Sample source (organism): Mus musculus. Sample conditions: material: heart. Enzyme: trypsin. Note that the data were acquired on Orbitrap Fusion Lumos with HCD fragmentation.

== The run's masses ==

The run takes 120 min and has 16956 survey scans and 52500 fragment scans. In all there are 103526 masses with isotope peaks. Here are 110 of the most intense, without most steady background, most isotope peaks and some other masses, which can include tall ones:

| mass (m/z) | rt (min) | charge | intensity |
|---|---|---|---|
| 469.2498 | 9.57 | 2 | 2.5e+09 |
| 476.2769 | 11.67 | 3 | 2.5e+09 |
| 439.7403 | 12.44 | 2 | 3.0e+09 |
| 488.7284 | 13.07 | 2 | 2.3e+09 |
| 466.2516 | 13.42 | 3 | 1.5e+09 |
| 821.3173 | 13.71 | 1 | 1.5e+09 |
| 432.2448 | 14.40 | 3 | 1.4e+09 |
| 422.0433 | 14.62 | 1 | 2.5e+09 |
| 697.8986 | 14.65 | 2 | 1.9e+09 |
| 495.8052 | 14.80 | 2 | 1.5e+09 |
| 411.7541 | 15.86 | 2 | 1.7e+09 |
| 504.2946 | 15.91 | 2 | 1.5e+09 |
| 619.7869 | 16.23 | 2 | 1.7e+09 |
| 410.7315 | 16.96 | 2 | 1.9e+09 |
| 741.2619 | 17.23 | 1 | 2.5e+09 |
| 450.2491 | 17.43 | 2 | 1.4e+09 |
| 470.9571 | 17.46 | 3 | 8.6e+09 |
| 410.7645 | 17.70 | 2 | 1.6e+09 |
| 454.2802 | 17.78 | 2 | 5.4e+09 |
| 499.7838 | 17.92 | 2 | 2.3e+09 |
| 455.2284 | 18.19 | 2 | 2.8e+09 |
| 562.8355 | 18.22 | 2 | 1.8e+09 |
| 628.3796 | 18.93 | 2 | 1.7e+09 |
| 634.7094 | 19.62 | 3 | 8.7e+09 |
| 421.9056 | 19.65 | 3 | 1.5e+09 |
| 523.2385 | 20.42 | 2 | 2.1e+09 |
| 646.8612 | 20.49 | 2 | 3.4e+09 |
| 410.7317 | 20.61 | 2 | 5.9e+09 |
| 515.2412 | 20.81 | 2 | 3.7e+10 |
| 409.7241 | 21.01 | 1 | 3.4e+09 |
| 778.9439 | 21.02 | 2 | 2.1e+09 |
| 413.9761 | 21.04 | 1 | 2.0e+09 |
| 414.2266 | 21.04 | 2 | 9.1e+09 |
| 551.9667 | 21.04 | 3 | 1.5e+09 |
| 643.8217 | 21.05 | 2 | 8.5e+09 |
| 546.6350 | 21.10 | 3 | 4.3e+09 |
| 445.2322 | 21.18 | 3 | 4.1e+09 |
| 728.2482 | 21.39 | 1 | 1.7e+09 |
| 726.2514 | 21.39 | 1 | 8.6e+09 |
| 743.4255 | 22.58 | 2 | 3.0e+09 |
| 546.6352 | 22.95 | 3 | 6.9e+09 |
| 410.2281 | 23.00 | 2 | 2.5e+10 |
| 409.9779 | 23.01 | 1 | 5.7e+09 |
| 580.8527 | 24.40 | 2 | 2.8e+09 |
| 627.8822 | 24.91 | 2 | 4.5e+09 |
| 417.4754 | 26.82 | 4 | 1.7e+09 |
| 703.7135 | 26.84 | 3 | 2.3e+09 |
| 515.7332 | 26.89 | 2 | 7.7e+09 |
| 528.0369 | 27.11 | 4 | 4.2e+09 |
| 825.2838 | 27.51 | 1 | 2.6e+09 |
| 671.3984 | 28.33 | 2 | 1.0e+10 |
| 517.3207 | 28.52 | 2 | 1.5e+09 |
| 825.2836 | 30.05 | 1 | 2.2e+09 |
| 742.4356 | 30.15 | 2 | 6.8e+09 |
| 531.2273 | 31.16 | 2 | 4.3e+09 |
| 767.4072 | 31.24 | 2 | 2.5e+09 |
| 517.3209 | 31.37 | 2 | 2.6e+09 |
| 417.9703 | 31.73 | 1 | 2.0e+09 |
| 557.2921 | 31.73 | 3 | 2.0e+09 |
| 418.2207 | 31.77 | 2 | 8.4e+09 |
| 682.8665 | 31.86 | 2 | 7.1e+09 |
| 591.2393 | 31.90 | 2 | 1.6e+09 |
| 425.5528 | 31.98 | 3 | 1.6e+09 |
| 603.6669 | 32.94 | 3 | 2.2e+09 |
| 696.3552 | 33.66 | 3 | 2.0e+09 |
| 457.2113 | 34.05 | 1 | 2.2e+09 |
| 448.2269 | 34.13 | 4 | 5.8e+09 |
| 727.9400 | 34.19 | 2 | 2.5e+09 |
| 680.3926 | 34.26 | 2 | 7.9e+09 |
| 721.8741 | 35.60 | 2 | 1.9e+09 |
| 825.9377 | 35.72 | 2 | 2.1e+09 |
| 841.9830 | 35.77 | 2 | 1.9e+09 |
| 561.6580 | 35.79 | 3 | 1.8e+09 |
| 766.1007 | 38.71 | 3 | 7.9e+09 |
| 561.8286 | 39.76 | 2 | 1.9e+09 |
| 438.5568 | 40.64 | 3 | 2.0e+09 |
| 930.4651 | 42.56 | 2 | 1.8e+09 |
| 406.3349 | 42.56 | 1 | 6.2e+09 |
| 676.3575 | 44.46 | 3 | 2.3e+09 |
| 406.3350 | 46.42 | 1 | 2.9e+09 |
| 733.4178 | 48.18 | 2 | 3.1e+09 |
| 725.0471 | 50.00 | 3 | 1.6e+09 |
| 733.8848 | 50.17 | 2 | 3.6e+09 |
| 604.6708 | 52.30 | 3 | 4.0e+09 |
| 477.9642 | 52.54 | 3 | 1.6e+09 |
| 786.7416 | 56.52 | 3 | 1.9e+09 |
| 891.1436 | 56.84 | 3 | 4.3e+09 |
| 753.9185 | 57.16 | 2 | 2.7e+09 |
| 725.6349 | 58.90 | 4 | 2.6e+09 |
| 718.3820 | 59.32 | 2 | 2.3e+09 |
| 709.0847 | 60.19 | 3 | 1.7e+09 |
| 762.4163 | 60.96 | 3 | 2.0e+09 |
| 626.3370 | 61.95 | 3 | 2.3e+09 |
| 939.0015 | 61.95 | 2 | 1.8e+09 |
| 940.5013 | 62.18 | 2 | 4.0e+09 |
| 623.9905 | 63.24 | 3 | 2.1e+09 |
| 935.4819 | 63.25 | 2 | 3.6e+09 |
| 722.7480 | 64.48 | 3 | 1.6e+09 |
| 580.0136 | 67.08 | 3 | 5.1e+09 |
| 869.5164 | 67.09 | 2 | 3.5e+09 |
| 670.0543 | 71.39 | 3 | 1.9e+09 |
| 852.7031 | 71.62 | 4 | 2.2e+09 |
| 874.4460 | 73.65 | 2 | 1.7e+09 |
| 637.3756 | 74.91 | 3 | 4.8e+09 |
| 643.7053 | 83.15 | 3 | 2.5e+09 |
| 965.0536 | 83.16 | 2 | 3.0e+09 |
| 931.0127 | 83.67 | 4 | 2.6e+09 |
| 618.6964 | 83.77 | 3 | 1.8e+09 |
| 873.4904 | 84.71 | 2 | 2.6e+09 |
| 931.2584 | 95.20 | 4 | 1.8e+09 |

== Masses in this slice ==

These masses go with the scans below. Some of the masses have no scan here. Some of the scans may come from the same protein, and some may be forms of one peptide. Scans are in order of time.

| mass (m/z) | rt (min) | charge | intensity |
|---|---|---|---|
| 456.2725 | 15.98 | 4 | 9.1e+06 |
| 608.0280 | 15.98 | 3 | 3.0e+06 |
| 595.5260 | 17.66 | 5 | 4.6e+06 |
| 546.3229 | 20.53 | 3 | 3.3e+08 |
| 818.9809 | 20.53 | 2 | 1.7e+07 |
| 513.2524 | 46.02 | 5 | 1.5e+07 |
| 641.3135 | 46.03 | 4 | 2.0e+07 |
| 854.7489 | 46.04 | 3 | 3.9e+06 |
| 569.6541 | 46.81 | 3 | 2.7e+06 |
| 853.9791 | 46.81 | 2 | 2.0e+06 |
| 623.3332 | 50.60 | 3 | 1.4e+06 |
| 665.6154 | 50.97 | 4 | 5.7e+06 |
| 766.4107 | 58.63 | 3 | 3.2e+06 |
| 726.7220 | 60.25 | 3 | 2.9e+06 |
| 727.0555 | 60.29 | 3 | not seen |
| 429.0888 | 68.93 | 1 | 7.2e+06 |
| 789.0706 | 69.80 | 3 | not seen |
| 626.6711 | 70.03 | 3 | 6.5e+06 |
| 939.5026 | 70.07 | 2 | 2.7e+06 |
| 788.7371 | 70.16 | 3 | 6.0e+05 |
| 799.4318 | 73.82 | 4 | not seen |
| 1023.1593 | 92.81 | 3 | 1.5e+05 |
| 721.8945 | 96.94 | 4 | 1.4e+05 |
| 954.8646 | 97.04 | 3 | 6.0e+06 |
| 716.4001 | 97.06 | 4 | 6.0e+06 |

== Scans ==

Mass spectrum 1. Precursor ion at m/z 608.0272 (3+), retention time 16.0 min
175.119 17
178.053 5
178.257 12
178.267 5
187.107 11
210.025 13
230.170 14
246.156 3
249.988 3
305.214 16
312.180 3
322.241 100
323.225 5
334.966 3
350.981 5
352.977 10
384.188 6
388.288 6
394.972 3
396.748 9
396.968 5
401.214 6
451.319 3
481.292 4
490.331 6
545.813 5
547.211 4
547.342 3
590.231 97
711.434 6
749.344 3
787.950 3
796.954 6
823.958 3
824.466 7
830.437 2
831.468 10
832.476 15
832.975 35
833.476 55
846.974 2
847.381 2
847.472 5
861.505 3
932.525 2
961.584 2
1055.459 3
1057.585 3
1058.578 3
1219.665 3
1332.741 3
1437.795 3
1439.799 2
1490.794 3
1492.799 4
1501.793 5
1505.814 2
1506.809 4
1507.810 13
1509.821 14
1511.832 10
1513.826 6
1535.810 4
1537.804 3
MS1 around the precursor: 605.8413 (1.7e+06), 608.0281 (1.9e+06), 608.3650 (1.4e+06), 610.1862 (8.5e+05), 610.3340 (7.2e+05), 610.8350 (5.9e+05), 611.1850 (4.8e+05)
Candidate peptides:
* GK[TMTpro]LEEQK[TMTpro]PER, 90%
Assigned peaks:
y1	175.119
y3	401.214
y5	961.584
y5++	481.292
y6++	545.813
y7	1219.665
y8	1332.741
b2	490.331
b5	861.505
b7++	711.434
y3-NH3	384.188
tag ion	305.214

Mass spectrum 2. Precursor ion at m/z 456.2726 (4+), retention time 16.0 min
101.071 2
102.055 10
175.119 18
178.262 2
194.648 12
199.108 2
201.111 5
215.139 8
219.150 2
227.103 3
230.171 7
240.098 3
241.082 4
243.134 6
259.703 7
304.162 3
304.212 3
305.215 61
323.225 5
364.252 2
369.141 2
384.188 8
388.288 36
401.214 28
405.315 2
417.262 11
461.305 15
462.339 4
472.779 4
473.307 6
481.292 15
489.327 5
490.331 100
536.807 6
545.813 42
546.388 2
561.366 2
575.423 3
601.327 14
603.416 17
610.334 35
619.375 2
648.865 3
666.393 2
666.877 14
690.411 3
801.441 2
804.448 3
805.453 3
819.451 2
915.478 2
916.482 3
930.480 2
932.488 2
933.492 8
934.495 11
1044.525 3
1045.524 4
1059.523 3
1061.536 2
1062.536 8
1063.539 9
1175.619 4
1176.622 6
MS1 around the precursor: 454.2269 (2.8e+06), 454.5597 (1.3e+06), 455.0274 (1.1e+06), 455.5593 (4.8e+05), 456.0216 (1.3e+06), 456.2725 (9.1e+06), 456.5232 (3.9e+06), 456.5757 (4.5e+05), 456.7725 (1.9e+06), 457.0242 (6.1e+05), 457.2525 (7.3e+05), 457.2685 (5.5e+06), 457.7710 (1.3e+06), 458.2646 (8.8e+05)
Same neutral mass as scan 1, at another charge and at about the same time. The peaks in common include scan 1's b2, y1, y3, y5++ and y6++.
Candidate peptides:
* GK[TMTpro]LEEQK[TMTpro]PER, 99%
Assigned peaks:
y1	175.119
y2	304.162
y3	401.214
y3++	201.111
y4++	417.262
y5++	481.292
y6++	545.813
y7++	610.334
y8++	666.877
b2	490.331
b3	603.416
y3-NH3	384.188
y5-NH3++	472.779
y6-H2O++	536.807
y7-H2O++	601.327
b2-NH3	473.307
a2	462.339
a3	575.423
internal PE-CO	199.108
internal LE-CO	215.139
internal PE	227.103
internal LE	243.134
internal QK[TMTpro]	561.366
internal EQK[TMTpro]	690.411
internal EEQK[TMTpro]	819.451
Q immonium	101.071
E immonium	102.055
tag ion	305.215

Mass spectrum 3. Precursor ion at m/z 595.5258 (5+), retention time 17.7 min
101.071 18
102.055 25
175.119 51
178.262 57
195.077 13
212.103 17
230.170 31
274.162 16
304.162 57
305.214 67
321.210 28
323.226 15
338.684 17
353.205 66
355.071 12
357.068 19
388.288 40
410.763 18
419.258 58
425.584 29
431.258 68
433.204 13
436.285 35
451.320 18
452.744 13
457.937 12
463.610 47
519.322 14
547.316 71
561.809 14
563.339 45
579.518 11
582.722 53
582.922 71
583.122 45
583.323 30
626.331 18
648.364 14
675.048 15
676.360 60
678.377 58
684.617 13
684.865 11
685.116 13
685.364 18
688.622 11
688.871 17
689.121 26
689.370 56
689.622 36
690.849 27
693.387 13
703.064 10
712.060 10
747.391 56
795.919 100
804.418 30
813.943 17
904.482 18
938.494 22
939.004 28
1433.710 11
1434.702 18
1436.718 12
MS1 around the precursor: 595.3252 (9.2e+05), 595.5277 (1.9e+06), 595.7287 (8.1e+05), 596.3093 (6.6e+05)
Candidate peptides:
* [TMTpro]-NQEQM[Oxidation]K[TMTpro]PLEEK[TMTpro]QEEER, 90%
Assigned peaks:
y1	175.119
y2	304.162
y3	433.204
y6++	561.809
y7++	626.331
y8++	690.849
y9++	747.391
y10++	795.919
y11+++	675.048
b1	419.258
b2	547.316
b3	676.360
b4	804.418
a2	519.322
a3	648.364
prec-CH4SO^5	582.722
Q immonium	101.071
E immonium	102.055
tag ion	305.214
prec-CH4SO^5 isotope	582.922
prec-CH4SO^5 2nd isotope	583.122
prec-CH4SO^5 3rd isotope	583.323

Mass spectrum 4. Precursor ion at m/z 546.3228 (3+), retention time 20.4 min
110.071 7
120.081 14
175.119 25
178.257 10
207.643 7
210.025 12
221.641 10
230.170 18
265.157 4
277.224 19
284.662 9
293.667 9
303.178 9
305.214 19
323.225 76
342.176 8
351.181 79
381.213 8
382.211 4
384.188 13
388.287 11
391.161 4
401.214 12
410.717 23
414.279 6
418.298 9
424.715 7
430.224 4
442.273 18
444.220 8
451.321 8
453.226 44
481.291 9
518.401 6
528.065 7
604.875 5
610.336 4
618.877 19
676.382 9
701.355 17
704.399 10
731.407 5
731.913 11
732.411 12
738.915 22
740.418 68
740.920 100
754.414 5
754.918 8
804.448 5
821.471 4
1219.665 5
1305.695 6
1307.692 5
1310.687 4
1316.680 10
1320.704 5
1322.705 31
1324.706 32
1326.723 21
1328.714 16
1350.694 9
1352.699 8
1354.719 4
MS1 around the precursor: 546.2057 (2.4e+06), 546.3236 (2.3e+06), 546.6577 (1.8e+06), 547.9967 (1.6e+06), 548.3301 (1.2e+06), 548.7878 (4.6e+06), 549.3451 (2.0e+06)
Relative to scan 1, the neutral mass is about 185.11 Da lighter. Shared peaks include that scan's y1, y3, y5++ and y7. Shifted by that mass, divided by the ion's charge: scan 1's b5 to 676.382 (b3 here), b7++ to 618.877 (b5++ here).
Candidate peptides:
* [TMTpro]-LEEQK[TMTpro]PER, 90%
Assigned peaks:
y1	175.119
y3	401.214
y5++	481.291
y7	1219.665
y7++	610.336
b1	418.298
b3	676.382
b4	804.448
b5++	618.877
y3-NH3	384.188
tag ion	305.214

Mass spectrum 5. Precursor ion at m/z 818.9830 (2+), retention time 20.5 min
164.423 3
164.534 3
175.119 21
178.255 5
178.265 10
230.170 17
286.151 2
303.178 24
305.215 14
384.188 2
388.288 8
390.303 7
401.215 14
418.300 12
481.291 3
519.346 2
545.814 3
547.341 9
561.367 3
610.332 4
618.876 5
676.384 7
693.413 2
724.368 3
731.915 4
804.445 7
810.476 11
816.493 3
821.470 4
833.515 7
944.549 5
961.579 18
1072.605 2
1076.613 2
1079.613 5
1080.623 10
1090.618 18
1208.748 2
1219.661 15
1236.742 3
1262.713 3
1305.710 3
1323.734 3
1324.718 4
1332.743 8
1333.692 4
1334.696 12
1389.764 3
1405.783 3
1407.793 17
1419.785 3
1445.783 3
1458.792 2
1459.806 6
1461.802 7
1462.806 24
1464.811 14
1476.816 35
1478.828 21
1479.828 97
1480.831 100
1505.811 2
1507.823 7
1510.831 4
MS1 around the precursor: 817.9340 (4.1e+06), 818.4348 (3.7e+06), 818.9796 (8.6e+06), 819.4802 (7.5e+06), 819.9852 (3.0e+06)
The same neutral mass as scan 4, at another charge and at about the same time. Recurring here: that scan's b3, b4, b5++, y1, y3, y5++, y7 and y7++.
Candidate peptides:
* [TMTpro]-LEEQK[TMTpro]PER, 99%
Assigned peaks:
y1	175.119
y3	401.215
y4	833.515
y5	961.579
y5++	481.291
y6	1090.618
y6++	545.814
y7	1219.661
y7++	610.332
b1	418.300
b2	547.341
b3	676.384
b4	804.445
b5	1236.742
b5++	618.876
b7++	731.915
y2-H2O	286.151
y3-NH3	384.188
y4-NH3	816.493
y5-NH3	944.549
y6-H2O	1072.605
a1	390.303
a2	519.346
a5	1208.748
tag ion	305.215

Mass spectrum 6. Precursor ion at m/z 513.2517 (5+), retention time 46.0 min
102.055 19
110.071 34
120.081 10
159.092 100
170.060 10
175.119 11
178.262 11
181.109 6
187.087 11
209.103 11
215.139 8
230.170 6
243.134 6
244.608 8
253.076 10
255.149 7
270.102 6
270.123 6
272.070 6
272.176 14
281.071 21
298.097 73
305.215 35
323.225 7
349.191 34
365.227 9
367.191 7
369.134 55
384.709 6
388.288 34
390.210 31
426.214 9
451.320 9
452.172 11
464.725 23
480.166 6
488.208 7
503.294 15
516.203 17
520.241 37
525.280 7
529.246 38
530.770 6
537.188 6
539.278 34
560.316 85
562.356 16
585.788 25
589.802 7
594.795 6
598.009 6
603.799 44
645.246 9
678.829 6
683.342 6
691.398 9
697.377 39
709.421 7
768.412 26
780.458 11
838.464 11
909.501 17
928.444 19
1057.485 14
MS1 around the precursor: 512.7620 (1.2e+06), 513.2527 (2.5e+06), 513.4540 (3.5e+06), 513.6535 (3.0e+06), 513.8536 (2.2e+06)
Candidate peptides:
* C[Carbamidomethyl]HAFEK[TMTpro]EWIEC[Carbamidomethyl]AHGIGGTR, 99%
Assigned peaks:
y1	175.119
y4	390.210
y5	503.294
y6	560.316
y7	697.377
y7++	349.191
y8	768.412
y8++	384.709
y9	928.444
y9++	464.725
y10	1057.485
y10++	529.246
y11++	585.788
y12++	678.829
b2	298.097
b3	369.134
b4	516.203
b5	645.246
b6++	539.278
b7++	603.799
y10-H2O++	520.241
b6-NH3++	530.770
b7-H2O++	594.795
a2	270.102
a4	488.208
internal HA-CO	181.109
internal HA	209.103
internal IE-CO	215.139
internal IE	243.134
internal EK[TMTpro]	562.356
internal EK[TMTpro]E	691.398
internal FEK[TMTpro]	709.421
internal AFEK[TMTpro]	780.458
internal FEK[TMTpro]E	838.464
E immonium	102.055
H immonium	110.071
F immonium	120.081
W immonium	159.092
tag ion	305.215

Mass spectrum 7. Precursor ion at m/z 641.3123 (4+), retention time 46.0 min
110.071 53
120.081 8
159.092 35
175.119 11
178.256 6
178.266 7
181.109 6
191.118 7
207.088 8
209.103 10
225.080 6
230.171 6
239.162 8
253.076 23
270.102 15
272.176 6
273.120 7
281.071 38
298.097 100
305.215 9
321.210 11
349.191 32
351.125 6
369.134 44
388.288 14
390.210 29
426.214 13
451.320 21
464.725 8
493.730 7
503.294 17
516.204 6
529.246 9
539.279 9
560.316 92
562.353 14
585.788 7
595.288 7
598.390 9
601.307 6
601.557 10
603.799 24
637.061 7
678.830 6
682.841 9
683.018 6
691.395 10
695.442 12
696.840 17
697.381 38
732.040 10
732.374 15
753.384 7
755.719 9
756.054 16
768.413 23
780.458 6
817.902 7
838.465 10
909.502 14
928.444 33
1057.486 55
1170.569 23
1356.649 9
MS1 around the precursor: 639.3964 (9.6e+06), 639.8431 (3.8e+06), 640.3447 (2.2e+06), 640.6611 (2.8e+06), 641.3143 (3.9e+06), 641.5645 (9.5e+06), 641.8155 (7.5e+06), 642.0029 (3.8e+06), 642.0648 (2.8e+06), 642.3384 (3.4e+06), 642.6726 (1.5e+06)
The same neutral mass as scan 6, at another charge and at about the same time. Shared peaks include that scan's y7++, y8, y9, y9++, y10, y10++, y11++ and y12++.
Candidate peptides:
* C[Carbamidomethyl]HAFEK[TMTpro]EWIEC[Carbamidomethyl]AHGIGGTR, 99%
Assigned peaks:
y1	175.119
y4	390.210
y5	503.294
y6	560.316
y7	697.381
y7++	349.191
y8	768.413
y9	928.444
y9++	464.725
y10	1057.486
y10++	529.246
y11	1170.569
y11++	585.788
y12	1356.649
y12++	678.830
y15+++	683.018
y16+++	732.040
y17+++	755.719
y18++++	601.307
b2	298.097
b3	369.134
b4	516.204
b6++	539.279
b7++	603.799
b8++	696.840
b9++	753.384
b10++	817.902
b3-H2O	351.125
b7-NH3++	595.288
a2	270.102
prec-NH3++++	637.061
internal HA-CO	181.109
internal HA	209.103
internal EK[TMTpro]	562.353
internal EK[TMTpro]E	691.395
internal AFEK[TMTpro]	780.458
internal FEK[TMTpro]E	838.465
H immonium	110.071
F immonium	120.081
W immonium	159.092
tag ion	305.215
y18++++ isotope	601.557
y16+++ isotope	732.374
y17+++ isotope	756.054

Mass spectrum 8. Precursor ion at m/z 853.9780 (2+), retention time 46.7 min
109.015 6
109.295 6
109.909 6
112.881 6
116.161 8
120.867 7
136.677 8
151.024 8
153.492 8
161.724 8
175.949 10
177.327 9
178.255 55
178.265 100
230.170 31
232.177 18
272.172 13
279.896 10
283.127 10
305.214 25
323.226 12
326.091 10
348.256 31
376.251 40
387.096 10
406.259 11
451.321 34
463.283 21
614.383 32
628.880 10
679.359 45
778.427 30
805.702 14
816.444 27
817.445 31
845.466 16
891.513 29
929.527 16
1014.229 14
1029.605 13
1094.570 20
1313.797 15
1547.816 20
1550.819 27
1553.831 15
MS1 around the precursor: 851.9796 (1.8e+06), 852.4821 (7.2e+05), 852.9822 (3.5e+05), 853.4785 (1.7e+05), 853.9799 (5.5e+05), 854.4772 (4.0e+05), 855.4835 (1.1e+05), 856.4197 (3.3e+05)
Candidate peptides:
* [TMTpro]-ASSEVISDYK[TMTpro], 99%
Assigned peaks:
y1	451.321
y2	614.383
y4	816.444
y5	929.527
b1	376.251
b2	463.283
b4	679.359
b5	778.427
b6	891.513
a1	348.256
prec-NH3++	845.466
tag ion	305.214

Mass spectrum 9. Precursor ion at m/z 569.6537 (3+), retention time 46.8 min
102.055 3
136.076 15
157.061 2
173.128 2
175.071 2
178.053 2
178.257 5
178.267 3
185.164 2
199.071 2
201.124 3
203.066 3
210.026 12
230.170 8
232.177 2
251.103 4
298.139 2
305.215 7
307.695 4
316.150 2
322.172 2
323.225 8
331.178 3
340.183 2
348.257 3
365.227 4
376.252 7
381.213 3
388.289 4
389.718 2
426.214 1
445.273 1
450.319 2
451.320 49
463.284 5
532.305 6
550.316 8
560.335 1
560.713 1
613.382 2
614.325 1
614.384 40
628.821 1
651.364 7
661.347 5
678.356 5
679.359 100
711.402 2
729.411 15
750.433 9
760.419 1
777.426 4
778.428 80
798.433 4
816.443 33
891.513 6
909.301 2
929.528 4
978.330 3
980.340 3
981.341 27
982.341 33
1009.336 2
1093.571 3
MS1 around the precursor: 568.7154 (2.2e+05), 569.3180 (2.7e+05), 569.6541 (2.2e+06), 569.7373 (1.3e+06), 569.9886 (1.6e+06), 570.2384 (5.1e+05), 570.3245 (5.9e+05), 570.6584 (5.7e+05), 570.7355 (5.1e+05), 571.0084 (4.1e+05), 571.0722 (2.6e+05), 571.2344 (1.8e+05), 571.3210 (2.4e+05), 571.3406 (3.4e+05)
Same neutral mass as scan 8, in a different charge state and at about the same time. Shared peaks include that scan's b2, b4, b5, b6, y1, y2, y4 and y5.
Candidate peptides:
* [TMTpro]-ASSEVISDYK[TMTpro], 99%
Assigned peaks:
y1	451.320
y2	614.384
y2++	307.695
y3	729.411
y4	816.443
y5	929.528
b1	376.252
b2	463.284
b3	550.316
b4	679.359
b5	778.428
b6	891.513
b8	1093.571
y3-H2O	711.402
y4-H2O	798.433
y8-NH3++	614.325
b2-H2O	445.273
b3-H2O	532.305
b4-H2O	661.347
b5-H2O	760.419
a1	348.257
a4	651.364
a5	750.433
internal SS-H2O	157.061
internal IS-CO	173.128
internal SS	175.071
internal IS	201.124
internal SD	203.066
internal SEV-H2O	298.139
internal SEV	316.150
E immonium	102.055
Y immonium	136.076
tag ion	305.215

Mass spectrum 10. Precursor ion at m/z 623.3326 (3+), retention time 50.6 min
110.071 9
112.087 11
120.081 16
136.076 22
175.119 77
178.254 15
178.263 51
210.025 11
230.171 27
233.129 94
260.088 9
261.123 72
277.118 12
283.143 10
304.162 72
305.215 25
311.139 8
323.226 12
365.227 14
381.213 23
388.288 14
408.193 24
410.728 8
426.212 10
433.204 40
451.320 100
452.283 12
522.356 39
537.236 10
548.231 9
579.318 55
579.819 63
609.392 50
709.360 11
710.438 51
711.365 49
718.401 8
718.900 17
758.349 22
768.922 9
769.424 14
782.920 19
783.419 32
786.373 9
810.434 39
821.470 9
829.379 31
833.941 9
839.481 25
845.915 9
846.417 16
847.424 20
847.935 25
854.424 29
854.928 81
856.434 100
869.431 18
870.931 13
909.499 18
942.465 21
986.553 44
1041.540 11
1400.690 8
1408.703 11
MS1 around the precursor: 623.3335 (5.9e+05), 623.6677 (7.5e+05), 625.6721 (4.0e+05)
Candidate peptides:
* [TMTpro]-FSGDVVLAARDEER, 99%
Assigned peaks:
y1	175.119
y2	304.162
y3	433.204
y4	548.231
y10++	579.318
b1	452.283
b4	711.365
b5	810.434
b6	909.499
b11++	718.401
b12++	782.920
y6-NH3	758.349
y7-NH3	829.379
y8-NH3	942.465
y9-NH3	1041.540
internal SGD	260.088
R-NH3 immonium	112.087
F immonium	120.081
tag ion	305.215
y10++ isotope	579.819
b12++ isotope	783.419

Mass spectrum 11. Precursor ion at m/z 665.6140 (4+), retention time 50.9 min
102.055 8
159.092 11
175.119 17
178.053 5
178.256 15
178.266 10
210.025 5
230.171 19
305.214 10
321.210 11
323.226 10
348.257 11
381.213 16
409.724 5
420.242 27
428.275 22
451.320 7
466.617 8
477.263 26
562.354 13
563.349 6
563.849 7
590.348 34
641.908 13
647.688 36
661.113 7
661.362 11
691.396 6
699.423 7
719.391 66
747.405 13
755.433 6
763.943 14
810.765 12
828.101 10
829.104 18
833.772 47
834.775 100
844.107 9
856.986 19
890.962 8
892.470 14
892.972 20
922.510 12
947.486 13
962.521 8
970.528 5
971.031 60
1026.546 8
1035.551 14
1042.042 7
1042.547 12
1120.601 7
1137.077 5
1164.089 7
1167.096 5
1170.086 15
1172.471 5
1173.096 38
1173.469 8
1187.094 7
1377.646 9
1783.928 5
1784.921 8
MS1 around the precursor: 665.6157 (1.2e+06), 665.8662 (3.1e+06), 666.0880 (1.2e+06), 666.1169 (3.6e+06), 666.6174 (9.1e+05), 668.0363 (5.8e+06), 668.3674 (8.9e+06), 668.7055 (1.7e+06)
Candidate peptides:
* [TMTpro]-DGIEPMWEDEK[TMTpro]NK[TMTpro]R, 99%
Assigned peaks:
y1	175.119
y5++	641.908
y5+++	428.275
y6++	699.423
y6+++	466.617
y7++	763.943
y8++	856.986
y9++	922.510
y10++	971.031
y10+++	647.688
y11++	1035.551
y13++	1120.601
y13+++	747.405
b1	420.242
b2	477.263
b3	590.348
b4	719.391
b6	947.486
y7-NH3++	755.433
y10-NH3++	962.521
y11-H2O++	1026.546
a3	562.354
a4	691.396
prec-H2O++++	661.113
prec-NH3++++	661.362
E immonium	102.055
W immonium	159.092
tag ion	305.214

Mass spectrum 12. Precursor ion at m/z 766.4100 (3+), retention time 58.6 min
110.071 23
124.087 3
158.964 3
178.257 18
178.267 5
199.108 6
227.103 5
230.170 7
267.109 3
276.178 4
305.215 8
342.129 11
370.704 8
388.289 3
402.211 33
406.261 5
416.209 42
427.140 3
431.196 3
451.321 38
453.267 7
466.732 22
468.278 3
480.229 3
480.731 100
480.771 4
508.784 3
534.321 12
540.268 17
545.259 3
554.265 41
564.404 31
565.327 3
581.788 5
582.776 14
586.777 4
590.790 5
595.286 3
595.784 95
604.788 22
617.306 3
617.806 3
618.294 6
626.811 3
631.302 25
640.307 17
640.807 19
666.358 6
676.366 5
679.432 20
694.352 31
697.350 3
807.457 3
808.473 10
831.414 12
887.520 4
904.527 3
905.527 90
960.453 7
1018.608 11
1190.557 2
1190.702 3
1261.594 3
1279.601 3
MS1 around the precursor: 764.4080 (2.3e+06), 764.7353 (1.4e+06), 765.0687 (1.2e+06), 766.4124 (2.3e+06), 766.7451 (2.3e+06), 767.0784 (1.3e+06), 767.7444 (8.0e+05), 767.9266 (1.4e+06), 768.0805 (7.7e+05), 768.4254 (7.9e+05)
Candidate peptides:
* [TMTpro]-TQC[Carbamidomethyl]HEFTALPEDLK[TMTpro], 99%
Assigned peaks:
y1	451.321
y2	564.404
y3	679.432
y4	808.473
y5	905.527
y5++	453.267
y6	1018.608
y8	1190.702
b1	406.261
b2	534.321
b3	694.352
b4	831.414
b4++	416.209
b5	960.453
b5++	480.731
b6++	554.265
b7++	604.788
b8	1279.601
b8++	640.307
y5-H2O	887.520
b6-H2O++	545.259
b7-H2O	1190.557
b7-H2O++	595.784
b8-H2O	1261.594
b8-H2O++	631.302
a3	666.358
internal PE-CO	199.108
internal PE	227.103
internal HE	267.109
internal PED	342.129
internal C[Carbamidomethyl]HE	427.140
H immonium	110.071
tag ion	305.215
b8++ isotope	640.807

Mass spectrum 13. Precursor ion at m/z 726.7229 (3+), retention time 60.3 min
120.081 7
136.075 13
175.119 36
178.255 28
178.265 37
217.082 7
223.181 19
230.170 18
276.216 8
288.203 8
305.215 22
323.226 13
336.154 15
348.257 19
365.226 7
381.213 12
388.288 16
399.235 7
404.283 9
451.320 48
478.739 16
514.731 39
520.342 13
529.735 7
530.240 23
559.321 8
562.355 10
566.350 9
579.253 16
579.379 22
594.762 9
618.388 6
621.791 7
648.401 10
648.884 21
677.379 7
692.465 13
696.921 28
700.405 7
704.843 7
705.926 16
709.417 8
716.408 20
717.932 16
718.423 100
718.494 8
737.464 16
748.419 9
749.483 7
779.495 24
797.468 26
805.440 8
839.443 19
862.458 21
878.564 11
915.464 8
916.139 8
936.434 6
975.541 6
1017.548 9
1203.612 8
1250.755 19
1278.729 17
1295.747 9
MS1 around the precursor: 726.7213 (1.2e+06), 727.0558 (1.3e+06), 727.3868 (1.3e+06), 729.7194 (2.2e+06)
Candidate peptides:
* [TMTpro]-VGSEAGGLDAGYPQLAAAAR, 99%
Assigned peaks:
y1	175.119
y7	700.405
y8	797.468
y8++	399.235
y10	1017.548
y12	1203.612
b1	404.283
b4	677.379
b5	748.419
b6	805.440
b7	862.458
b8	975.541
a3	520.342
Y immonium	136.075
tag ion	305.215

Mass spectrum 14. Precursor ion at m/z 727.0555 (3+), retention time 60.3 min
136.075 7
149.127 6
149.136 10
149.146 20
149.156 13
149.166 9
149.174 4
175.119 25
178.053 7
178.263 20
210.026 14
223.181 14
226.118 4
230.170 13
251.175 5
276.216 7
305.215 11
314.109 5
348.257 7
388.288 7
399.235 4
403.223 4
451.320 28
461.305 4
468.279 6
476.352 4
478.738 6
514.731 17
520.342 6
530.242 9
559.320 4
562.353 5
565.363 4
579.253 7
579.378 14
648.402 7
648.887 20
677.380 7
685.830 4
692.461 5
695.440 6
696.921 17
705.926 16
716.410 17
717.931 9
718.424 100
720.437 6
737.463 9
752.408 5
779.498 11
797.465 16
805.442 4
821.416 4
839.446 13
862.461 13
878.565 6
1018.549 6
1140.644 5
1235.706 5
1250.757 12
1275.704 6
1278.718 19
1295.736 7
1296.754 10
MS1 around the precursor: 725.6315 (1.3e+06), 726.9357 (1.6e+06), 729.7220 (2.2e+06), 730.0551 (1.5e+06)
Candidate peptides:
* [TMTpro]-VGSEAGGLDAGYPQLAAAAR selected as M+1, 80%
Assigned peaks:
y1	175.119
y8	797.465
y8++	399.235
b2	461.305
b4	677.380
b6	805.442
b7	862.461
a3	520.342
Y immonium	136.075
tag ion	305.215

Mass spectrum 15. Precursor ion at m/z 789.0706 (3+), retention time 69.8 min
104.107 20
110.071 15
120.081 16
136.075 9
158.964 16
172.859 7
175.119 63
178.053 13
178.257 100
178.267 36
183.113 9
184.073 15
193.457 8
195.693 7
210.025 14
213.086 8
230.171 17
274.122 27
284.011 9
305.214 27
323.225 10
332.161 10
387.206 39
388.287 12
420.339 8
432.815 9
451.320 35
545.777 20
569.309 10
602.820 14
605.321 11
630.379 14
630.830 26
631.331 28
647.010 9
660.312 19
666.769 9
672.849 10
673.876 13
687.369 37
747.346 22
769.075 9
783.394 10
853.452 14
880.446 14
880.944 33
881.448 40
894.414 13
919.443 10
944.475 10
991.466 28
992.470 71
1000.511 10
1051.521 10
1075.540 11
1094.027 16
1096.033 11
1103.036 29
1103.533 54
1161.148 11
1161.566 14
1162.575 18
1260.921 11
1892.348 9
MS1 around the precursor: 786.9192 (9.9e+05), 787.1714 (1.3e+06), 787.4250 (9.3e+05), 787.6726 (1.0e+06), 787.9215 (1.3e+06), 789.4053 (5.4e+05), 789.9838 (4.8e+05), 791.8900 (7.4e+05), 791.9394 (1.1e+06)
Candidate peptides:
* [TMTpro]-QGDREAELGLPFSPLC[Carbamidomethyl]DR selected as M+1, 99%
Assigned peaks:
y1	175.119
y5	660.312
y6	747.346
y7	894.414
y8	991.466
y10	1161.566
y15++	880.446
b3	605.321
b7++	545.777
b9++	630.830
b10++	687.369
b6-NH3	944.475
internal PFS	332.161
F immonium	120.081
tag ion	305.214
b9++ isotope	631.331
y15++ isotope	880.944
y15++ 2nd isotope	881.448
y8 isotope	992.470
y10 isotope	1162.575

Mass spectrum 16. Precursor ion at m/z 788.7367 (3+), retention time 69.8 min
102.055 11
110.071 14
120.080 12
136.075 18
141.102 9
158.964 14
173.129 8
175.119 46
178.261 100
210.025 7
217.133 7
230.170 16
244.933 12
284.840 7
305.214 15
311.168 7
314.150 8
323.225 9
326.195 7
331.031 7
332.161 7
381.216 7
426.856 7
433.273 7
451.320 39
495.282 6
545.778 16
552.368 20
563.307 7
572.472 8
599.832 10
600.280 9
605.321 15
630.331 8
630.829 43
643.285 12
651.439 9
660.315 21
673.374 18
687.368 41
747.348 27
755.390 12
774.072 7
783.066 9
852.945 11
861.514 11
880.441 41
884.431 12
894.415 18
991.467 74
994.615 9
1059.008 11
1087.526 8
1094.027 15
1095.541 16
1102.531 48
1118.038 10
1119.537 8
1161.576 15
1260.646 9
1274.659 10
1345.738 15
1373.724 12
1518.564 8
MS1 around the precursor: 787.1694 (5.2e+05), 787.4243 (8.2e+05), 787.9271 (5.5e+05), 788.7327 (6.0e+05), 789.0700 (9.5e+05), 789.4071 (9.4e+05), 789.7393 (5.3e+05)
Candidate peptides:
* [TMTpro]-QGDREAELGLPFSPLC[Carbamidomethyl]DR, 99%
Assigned peaks:
y1	175.119
y5	660.315
y6	747.348
y7	894.415
y8	991.467
y10	1161.576
y11	1274.659
y15++	880.441
b1	433.273
b3	605.321
b4++	381.216
b7++	545.778
b9	1260.646
b9++	630.829
b10	1373.724
b10++	687.368
b13++	852.945
b17++	1095.541
y5-NH3	643.285
y9-NH3	1087.526
a10	1345.738
prec-NH3+++	783.066
internal PFS-H2O	314.150
internal PFS	332.161
E immonium	102.055
F immonium	120.080
tag ion	305.214

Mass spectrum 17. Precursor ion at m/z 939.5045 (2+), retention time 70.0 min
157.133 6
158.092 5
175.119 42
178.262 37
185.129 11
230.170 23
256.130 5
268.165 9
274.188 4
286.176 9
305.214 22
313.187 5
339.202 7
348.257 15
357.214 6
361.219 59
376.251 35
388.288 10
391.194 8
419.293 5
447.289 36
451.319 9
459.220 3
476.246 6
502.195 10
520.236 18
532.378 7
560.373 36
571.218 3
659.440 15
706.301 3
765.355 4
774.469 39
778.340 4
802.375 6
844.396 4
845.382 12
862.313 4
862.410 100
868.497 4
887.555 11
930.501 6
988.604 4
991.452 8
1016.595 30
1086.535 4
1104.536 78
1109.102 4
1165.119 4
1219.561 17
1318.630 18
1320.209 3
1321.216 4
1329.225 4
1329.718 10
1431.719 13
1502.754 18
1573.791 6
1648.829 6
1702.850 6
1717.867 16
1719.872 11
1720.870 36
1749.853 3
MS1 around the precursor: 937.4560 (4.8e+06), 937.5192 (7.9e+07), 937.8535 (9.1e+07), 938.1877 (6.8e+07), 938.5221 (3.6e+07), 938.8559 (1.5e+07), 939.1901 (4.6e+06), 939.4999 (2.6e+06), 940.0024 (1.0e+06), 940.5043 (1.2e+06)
Candidate peptides:
* [TMTpro]-AALVDLEPGTMDSVR, 99%
Assigned peaks:
y1	175.119
y2	274.188
y3	361.219
y4	476.246
y7	765.355
y8	862.410
y9	991.452
y10	1104.536
y11	1219.561
y12	1318.630
y13	1431.719
y14	1502.754
b1	376.251
b2	447.289
b3	560.373
b4	659.440
b5	774.469
b6	887.555
b7	1016.595
y1-NH3	158.092
y4-NH3	459.220
y8-H2O	844.396
y8-NH3	845.382
y10-H2O	1086.535
a1	348.257
a2	419.293
a3	532.378
a7	988.604
prec-H2O++	930.501
internal AL-CO	157.133
internal AL	185.129
internal PGT	256.130
internal PGTMD	502.195
tag ion	305.214

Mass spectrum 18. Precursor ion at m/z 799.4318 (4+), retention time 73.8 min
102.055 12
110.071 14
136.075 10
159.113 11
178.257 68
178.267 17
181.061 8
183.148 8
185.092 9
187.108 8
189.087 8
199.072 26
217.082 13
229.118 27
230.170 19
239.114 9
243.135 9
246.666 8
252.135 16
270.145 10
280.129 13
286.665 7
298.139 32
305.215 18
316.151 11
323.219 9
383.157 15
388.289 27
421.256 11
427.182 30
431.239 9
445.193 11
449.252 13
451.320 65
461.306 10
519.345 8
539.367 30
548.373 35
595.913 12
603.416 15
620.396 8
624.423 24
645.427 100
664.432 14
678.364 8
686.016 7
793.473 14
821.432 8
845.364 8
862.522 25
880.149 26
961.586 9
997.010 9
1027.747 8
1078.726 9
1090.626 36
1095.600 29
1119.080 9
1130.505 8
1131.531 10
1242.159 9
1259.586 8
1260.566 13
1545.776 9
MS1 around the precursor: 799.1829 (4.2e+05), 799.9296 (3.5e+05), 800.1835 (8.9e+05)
Candidate peptides:
* ESVELPLTHPEYYEEMGIK[TMTpro]PPK[TMTpro], 90%
Assigned peaks:
y1	451.320
y2	548.373
y3	645.427
y3++	323.219
y4++	539.367
y5++	595.913
y6++	624.423
b2	217.082
b3	316.151
b4	445.193
b2-H2O	199.072
b3-H2O	298.139
b4-H2O	427.182
a1	102.055
a2	189.087
internal SV-CO	159.113
internal SV	187.108
internal VE	229.118
internal TH	239.114
internal EL	243.135
internal PLTH	449.252
internal GIK[TMTpro]	603.416
H immonium	110.071
Y immonium	136.075
tag ion	305.215

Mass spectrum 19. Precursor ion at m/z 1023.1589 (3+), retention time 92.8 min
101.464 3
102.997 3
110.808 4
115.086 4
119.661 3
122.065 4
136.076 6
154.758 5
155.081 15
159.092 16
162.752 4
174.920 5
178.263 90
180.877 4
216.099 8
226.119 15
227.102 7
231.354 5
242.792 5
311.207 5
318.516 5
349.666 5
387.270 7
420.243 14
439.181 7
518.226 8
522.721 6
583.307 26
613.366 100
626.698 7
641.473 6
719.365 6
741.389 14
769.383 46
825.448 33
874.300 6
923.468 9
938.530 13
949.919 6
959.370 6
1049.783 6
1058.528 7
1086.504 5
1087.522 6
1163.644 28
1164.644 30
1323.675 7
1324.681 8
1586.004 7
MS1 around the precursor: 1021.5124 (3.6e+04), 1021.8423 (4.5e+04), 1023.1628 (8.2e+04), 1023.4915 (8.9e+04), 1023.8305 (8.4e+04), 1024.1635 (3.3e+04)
Candidate peptides:
* [TMTpro]-DYWPGYAEGNTWC[Carbamidomethyl]PGALPDPEIVR, 90%
Assigned peaks:
y3	387.270
y5	613.366
y7	825.448
y8	938.530
y11	1163.644
y12	1323.675
b1	420.243
b2	583.307
b3	769.383
b5	923.468
a3	741.389
internal PG	155.081
internal NT	216.099
internal PGA	226.119
internal PE	227.102
internal PDPE	439.181
internal PGYAE	518.226
Y immonium	136.076
W immonium	159.092
y11 isotope	1164.644
y12 isotope	1324.681

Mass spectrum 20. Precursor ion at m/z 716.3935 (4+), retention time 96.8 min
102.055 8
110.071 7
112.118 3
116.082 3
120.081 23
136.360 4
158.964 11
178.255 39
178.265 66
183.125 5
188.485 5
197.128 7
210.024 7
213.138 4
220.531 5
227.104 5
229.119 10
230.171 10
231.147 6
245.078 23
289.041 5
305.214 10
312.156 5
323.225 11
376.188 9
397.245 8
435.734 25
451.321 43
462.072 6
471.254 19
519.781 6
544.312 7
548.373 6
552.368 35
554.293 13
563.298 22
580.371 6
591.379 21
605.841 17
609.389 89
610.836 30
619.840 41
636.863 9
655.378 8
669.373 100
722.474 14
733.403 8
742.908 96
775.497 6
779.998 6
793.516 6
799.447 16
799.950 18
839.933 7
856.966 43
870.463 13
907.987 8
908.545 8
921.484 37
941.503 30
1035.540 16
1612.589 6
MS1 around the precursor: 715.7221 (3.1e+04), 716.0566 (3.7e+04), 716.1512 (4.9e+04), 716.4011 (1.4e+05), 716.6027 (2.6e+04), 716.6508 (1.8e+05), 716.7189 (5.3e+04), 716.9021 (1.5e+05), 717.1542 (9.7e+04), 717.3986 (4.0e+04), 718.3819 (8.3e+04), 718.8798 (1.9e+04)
Candidate peptides:
* [TMTpro]-VAEEHAPSIVFIDEIDAIGTK[TMTpro], 90%
Assigned peaks:
y1	451.321
y2	552.368
y3	609.389
y4	722.474
y5	793.516
y6	908.545
b4	733.403
b5	870.463
b5++	435.734
b6	941.503
b6++	471.254
b7++	519.781
b8++	563.298
b9++	619.840
b10++	669.373
b11++	742.908
b12++	799.447
b13++	856.966
b14++	921.484
b16++	1035.540
y3-H2O	591.379
y5-H2O	775.497
b8-H2O++	554.293
b9-H2O++	610.836
internal ID	229.119
internal DE	245.078
internal FID	376.188
internal PSIV	397.245
internal PSIVF	544.312
E immonium	102.055
H immonium	110.071
F immonium	120.081
tag ion	305.214
b12++ isotope	799.950

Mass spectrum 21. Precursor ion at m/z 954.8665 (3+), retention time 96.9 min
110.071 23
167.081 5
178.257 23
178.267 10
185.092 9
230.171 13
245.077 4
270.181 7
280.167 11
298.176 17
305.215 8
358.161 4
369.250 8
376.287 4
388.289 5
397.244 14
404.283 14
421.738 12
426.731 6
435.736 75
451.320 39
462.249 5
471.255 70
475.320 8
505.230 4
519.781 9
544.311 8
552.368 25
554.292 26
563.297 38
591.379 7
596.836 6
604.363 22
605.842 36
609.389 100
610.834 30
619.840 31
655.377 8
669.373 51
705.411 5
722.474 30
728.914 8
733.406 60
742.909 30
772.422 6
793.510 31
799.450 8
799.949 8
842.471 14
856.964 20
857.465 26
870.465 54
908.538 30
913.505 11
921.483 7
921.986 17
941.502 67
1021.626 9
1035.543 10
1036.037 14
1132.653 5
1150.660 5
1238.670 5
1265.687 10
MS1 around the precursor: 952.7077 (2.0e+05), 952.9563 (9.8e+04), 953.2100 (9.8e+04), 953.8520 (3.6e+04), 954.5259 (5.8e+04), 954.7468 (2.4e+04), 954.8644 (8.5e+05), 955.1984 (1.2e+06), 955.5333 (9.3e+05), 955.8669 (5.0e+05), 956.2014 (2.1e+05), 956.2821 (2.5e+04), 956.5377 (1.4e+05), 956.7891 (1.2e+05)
Same neutral mass as scan 20, at another charge and at about the same time. Recurring here: that scan's b14++, b16++, y1, y2, y3, y4, y5 and y6.
Candidate peptides:
* [TMTpro]-VAEEHAPSIVFIDEIDAIGTK[TMTpro], 99%
Assigned peaks:
y1	451.320
y2	552.368
y3	609.389
y4	722.474
y5	793.510
y6	908.538
y7	1021.626
y8	1150.660
y9	1265.687
b1	404.283
b2	475.320
b3	604.363
b4	733.406
b5	870.465
b5++	435.736
b6	941.502
b6++	471.255
b7++	519.781
b8++	563.297
b9	1238.670
b9++	619.840
b10++	669.373
b11++	742.909
b12++	799.450
b13++	856.964
b14++	921.483
b16++	1035.543
y3-H2O	591.379
y8-H2O	1132.653
b5-H2O++	426.731
b6-H2O++	462.249
b8-H2O++	554.292
b9-H2O++	610.834
a1	376.287
a4	705.411
a5	842.471
a6	913.505
internal PS-H2O	167.081
internal PS	185.092
internal DE	245.077
internal PSI-H2O	280.167
internal PSI	298.176
internal IDE	358.161
internal PSIV	397.244
internal FIDE	505.230
internal PSIVF	544.311
H immonium	110.071
tag ion	305.215
b12++ isotope	799.949
b13++ isotope	857.465
b16++ isotope	1036.037

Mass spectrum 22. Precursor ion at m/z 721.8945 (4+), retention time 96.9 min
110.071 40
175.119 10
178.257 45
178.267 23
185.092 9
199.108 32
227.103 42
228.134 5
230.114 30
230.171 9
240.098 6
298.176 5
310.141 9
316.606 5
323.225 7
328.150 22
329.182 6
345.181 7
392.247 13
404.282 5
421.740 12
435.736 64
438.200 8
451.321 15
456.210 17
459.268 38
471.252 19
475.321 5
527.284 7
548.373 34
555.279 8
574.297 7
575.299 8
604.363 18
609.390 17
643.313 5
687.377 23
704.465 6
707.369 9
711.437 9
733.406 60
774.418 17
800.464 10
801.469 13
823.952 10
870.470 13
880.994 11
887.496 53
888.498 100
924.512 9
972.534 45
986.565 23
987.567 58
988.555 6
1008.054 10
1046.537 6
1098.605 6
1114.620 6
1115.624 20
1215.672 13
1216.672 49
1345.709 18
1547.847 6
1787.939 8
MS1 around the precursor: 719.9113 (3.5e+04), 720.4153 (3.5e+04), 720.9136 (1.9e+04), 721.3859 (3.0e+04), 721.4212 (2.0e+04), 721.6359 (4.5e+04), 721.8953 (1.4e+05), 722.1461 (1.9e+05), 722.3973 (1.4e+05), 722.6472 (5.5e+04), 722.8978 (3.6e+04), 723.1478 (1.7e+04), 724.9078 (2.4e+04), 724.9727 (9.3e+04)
Against scan 21, this peptide measures about 21.97 Da heavier. Recurring here: scan 21's b2, b3, b4, b5, b5++, b6++, y1 and y3. Moved by the same mass, divided by the ion's charge: scan 21's b16++ to 1046.537.
Candidate peptides:
* [TMTpro]-VAEEHAPSIVFIDEIDAIGTK[TMTpro] with a sodium ion in place of a proton (+21.982 Da) (unlocalised), 90%
Assigned peaks:
y1	451.321
y3	609.390
y11++	774.418
y12++	823.952
y15++	972.534
y16++	1008.054
b1	404.282
b2	475.321
b3	604.363
b4	733.406
b5	870.470
b5++	435.736
b6++	471.252
b16++	1046.537
y4-H2O	704.465
internal PSI	298.176
H immonium	110.071

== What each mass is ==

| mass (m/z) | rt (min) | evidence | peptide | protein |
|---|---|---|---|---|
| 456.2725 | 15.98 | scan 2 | GK[TMTpro]LEEQK[TMTpro]PER | Tpt1 |
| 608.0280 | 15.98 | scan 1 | GK[TMTpro]LEEQK[TMTpro]PER | Tpt1 |
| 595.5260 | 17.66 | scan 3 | [TMTpro]-NQEQM[Oxidation]K[TMTpro]PLEEK[TMTpro]QEEER | Psmc1 |
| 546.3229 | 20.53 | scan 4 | [TMTpro]-LEEQK[TMTpro]PER | Tpt1 |
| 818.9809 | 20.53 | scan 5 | [TMTpro]-LEEQK[TMTpro]PER | Tpt1 |
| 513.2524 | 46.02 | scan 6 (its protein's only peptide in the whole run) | C[Carbamidomethyl]HAFEK[TMTpro]EWIEC[Carbamidomethyl]AHGIGGTR | Ndufs5 (rests on one peptide) |
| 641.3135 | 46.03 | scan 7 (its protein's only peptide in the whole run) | C[Carbamidomethyl]HAFEK[TMTpro]EWIEC[Carbamidomethyl]AHGIGGTR | Ndufs5 (rests on one peptide) |
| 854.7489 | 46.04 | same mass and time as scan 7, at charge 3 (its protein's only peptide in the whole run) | C[Carbamidomethyl]HAFEK[TMTpro]EWIEC[Carbamidomethyl]AHGIGGTR | Ndufs5 (rests on one peptide) |
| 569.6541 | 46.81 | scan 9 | [TMTpro]-ASSEVISDYK[TMTpro] | Nrap |
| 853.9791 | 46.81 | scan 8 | [TMTpro]-ASSEVISDYK[TMTpro] | Nrap |
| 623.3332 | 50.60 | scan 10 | [TMTpro]-FSGDVVLAARDEER | Cbr1 |
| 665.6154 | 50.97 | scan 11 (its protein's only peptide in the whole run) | [TMTpro]-DGIEPMWEDEK[TMTpro]NK[TMTpro]R | Eif4e (rests on one peptide) |
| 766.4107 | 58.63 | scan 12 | [TMTpro]-TQC[Carbamidomethyl]HEFTALPEDLK[TMTpro] | Nrap |
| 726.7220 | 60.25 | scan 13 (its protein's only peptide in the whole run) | [TMTpro]-VGSEAGGLDAGYPQLAAAAR | Mtrf1l (rests on one peptide) |
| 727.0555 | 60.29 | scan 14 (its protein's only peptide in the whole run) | [TMTpro]-VGSEAGGLDAGYPQLAAAAR selected as M+1 (uncertain) | Mtrf1l, if the peptide is right (rests on one peptide) |
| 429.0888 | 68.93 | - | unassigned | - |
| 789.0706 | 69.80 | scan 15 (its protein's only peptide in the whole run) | [TMTpro]-QGDREAELGLPFSPLC[Carbamidomethyl]DR selected as M+1 | Pde1c (rests on one peptide) |
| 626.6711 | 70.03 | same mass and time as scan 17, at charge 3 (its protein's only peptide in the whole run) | [TMTpro]-AALVDLEPGTMDSVR | Tubb6 (rests on one peptide) |
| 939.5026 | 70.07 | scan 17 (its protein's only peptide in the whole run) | [TMTpro]-AALVDLEPGTMDSVR | Tubb6 (rests on one peptide) |
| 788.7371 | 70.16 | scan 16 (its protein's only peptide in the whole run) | [TMTpro]-QGDREAELGLPFSPLC[Carbamidomethyl]DR | Pde1c (rests on one peptide) |
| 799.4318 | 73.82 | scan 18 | ESVELPLTHPEYYEEMGIK[TMTpro]PPK[TMTpro] | Psmc1 |
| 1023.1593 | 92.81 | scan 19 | [TMTpro]-DYWPGYAEGNTWC[Carbamidomethyl]PGALPDPEIVR | Nrap |
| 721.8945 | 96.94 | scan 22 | [TMTpro]-VAEEHAPSIVFIDEIDAIGTK[TMTpro], carrying a sodium ion in place of a proton (+21.982 Da) at an undetermined site | Psmc1 |
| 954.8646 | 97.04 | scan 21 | [TMTpro]-VAEEHAPSIVFIDEIDAIGTK[TMTpro] | Psmc1 |
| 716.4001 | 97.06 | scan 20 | [TMTpro]-VAEEHAPSIVFIDEIDAIGTK[TMTpro] | Psmc1 |

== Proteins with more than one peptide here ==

- Scans 1, 2, 4 and 5: 2 peptides of Translationally-controlled tumor protein (Tpt1, P63028). These scans cover residues 101-110 of its 172 residues.
- Scans 3, 18, 20, 21 and 22: 3 peptides of 26S proteasome regulatory subunit 4 (Psmc1, P62192). These scans cover residues 81-96, 199-220 and 273-293 of its 440 residues.
- Scans 8, 9, 12 and 19: 3 peptides of Nebulin-related-anchoring protein (Nrap, Q80XB4). These scans cover residues 120-143, 1052-1061 and 1380-1393 of its 1728 residues.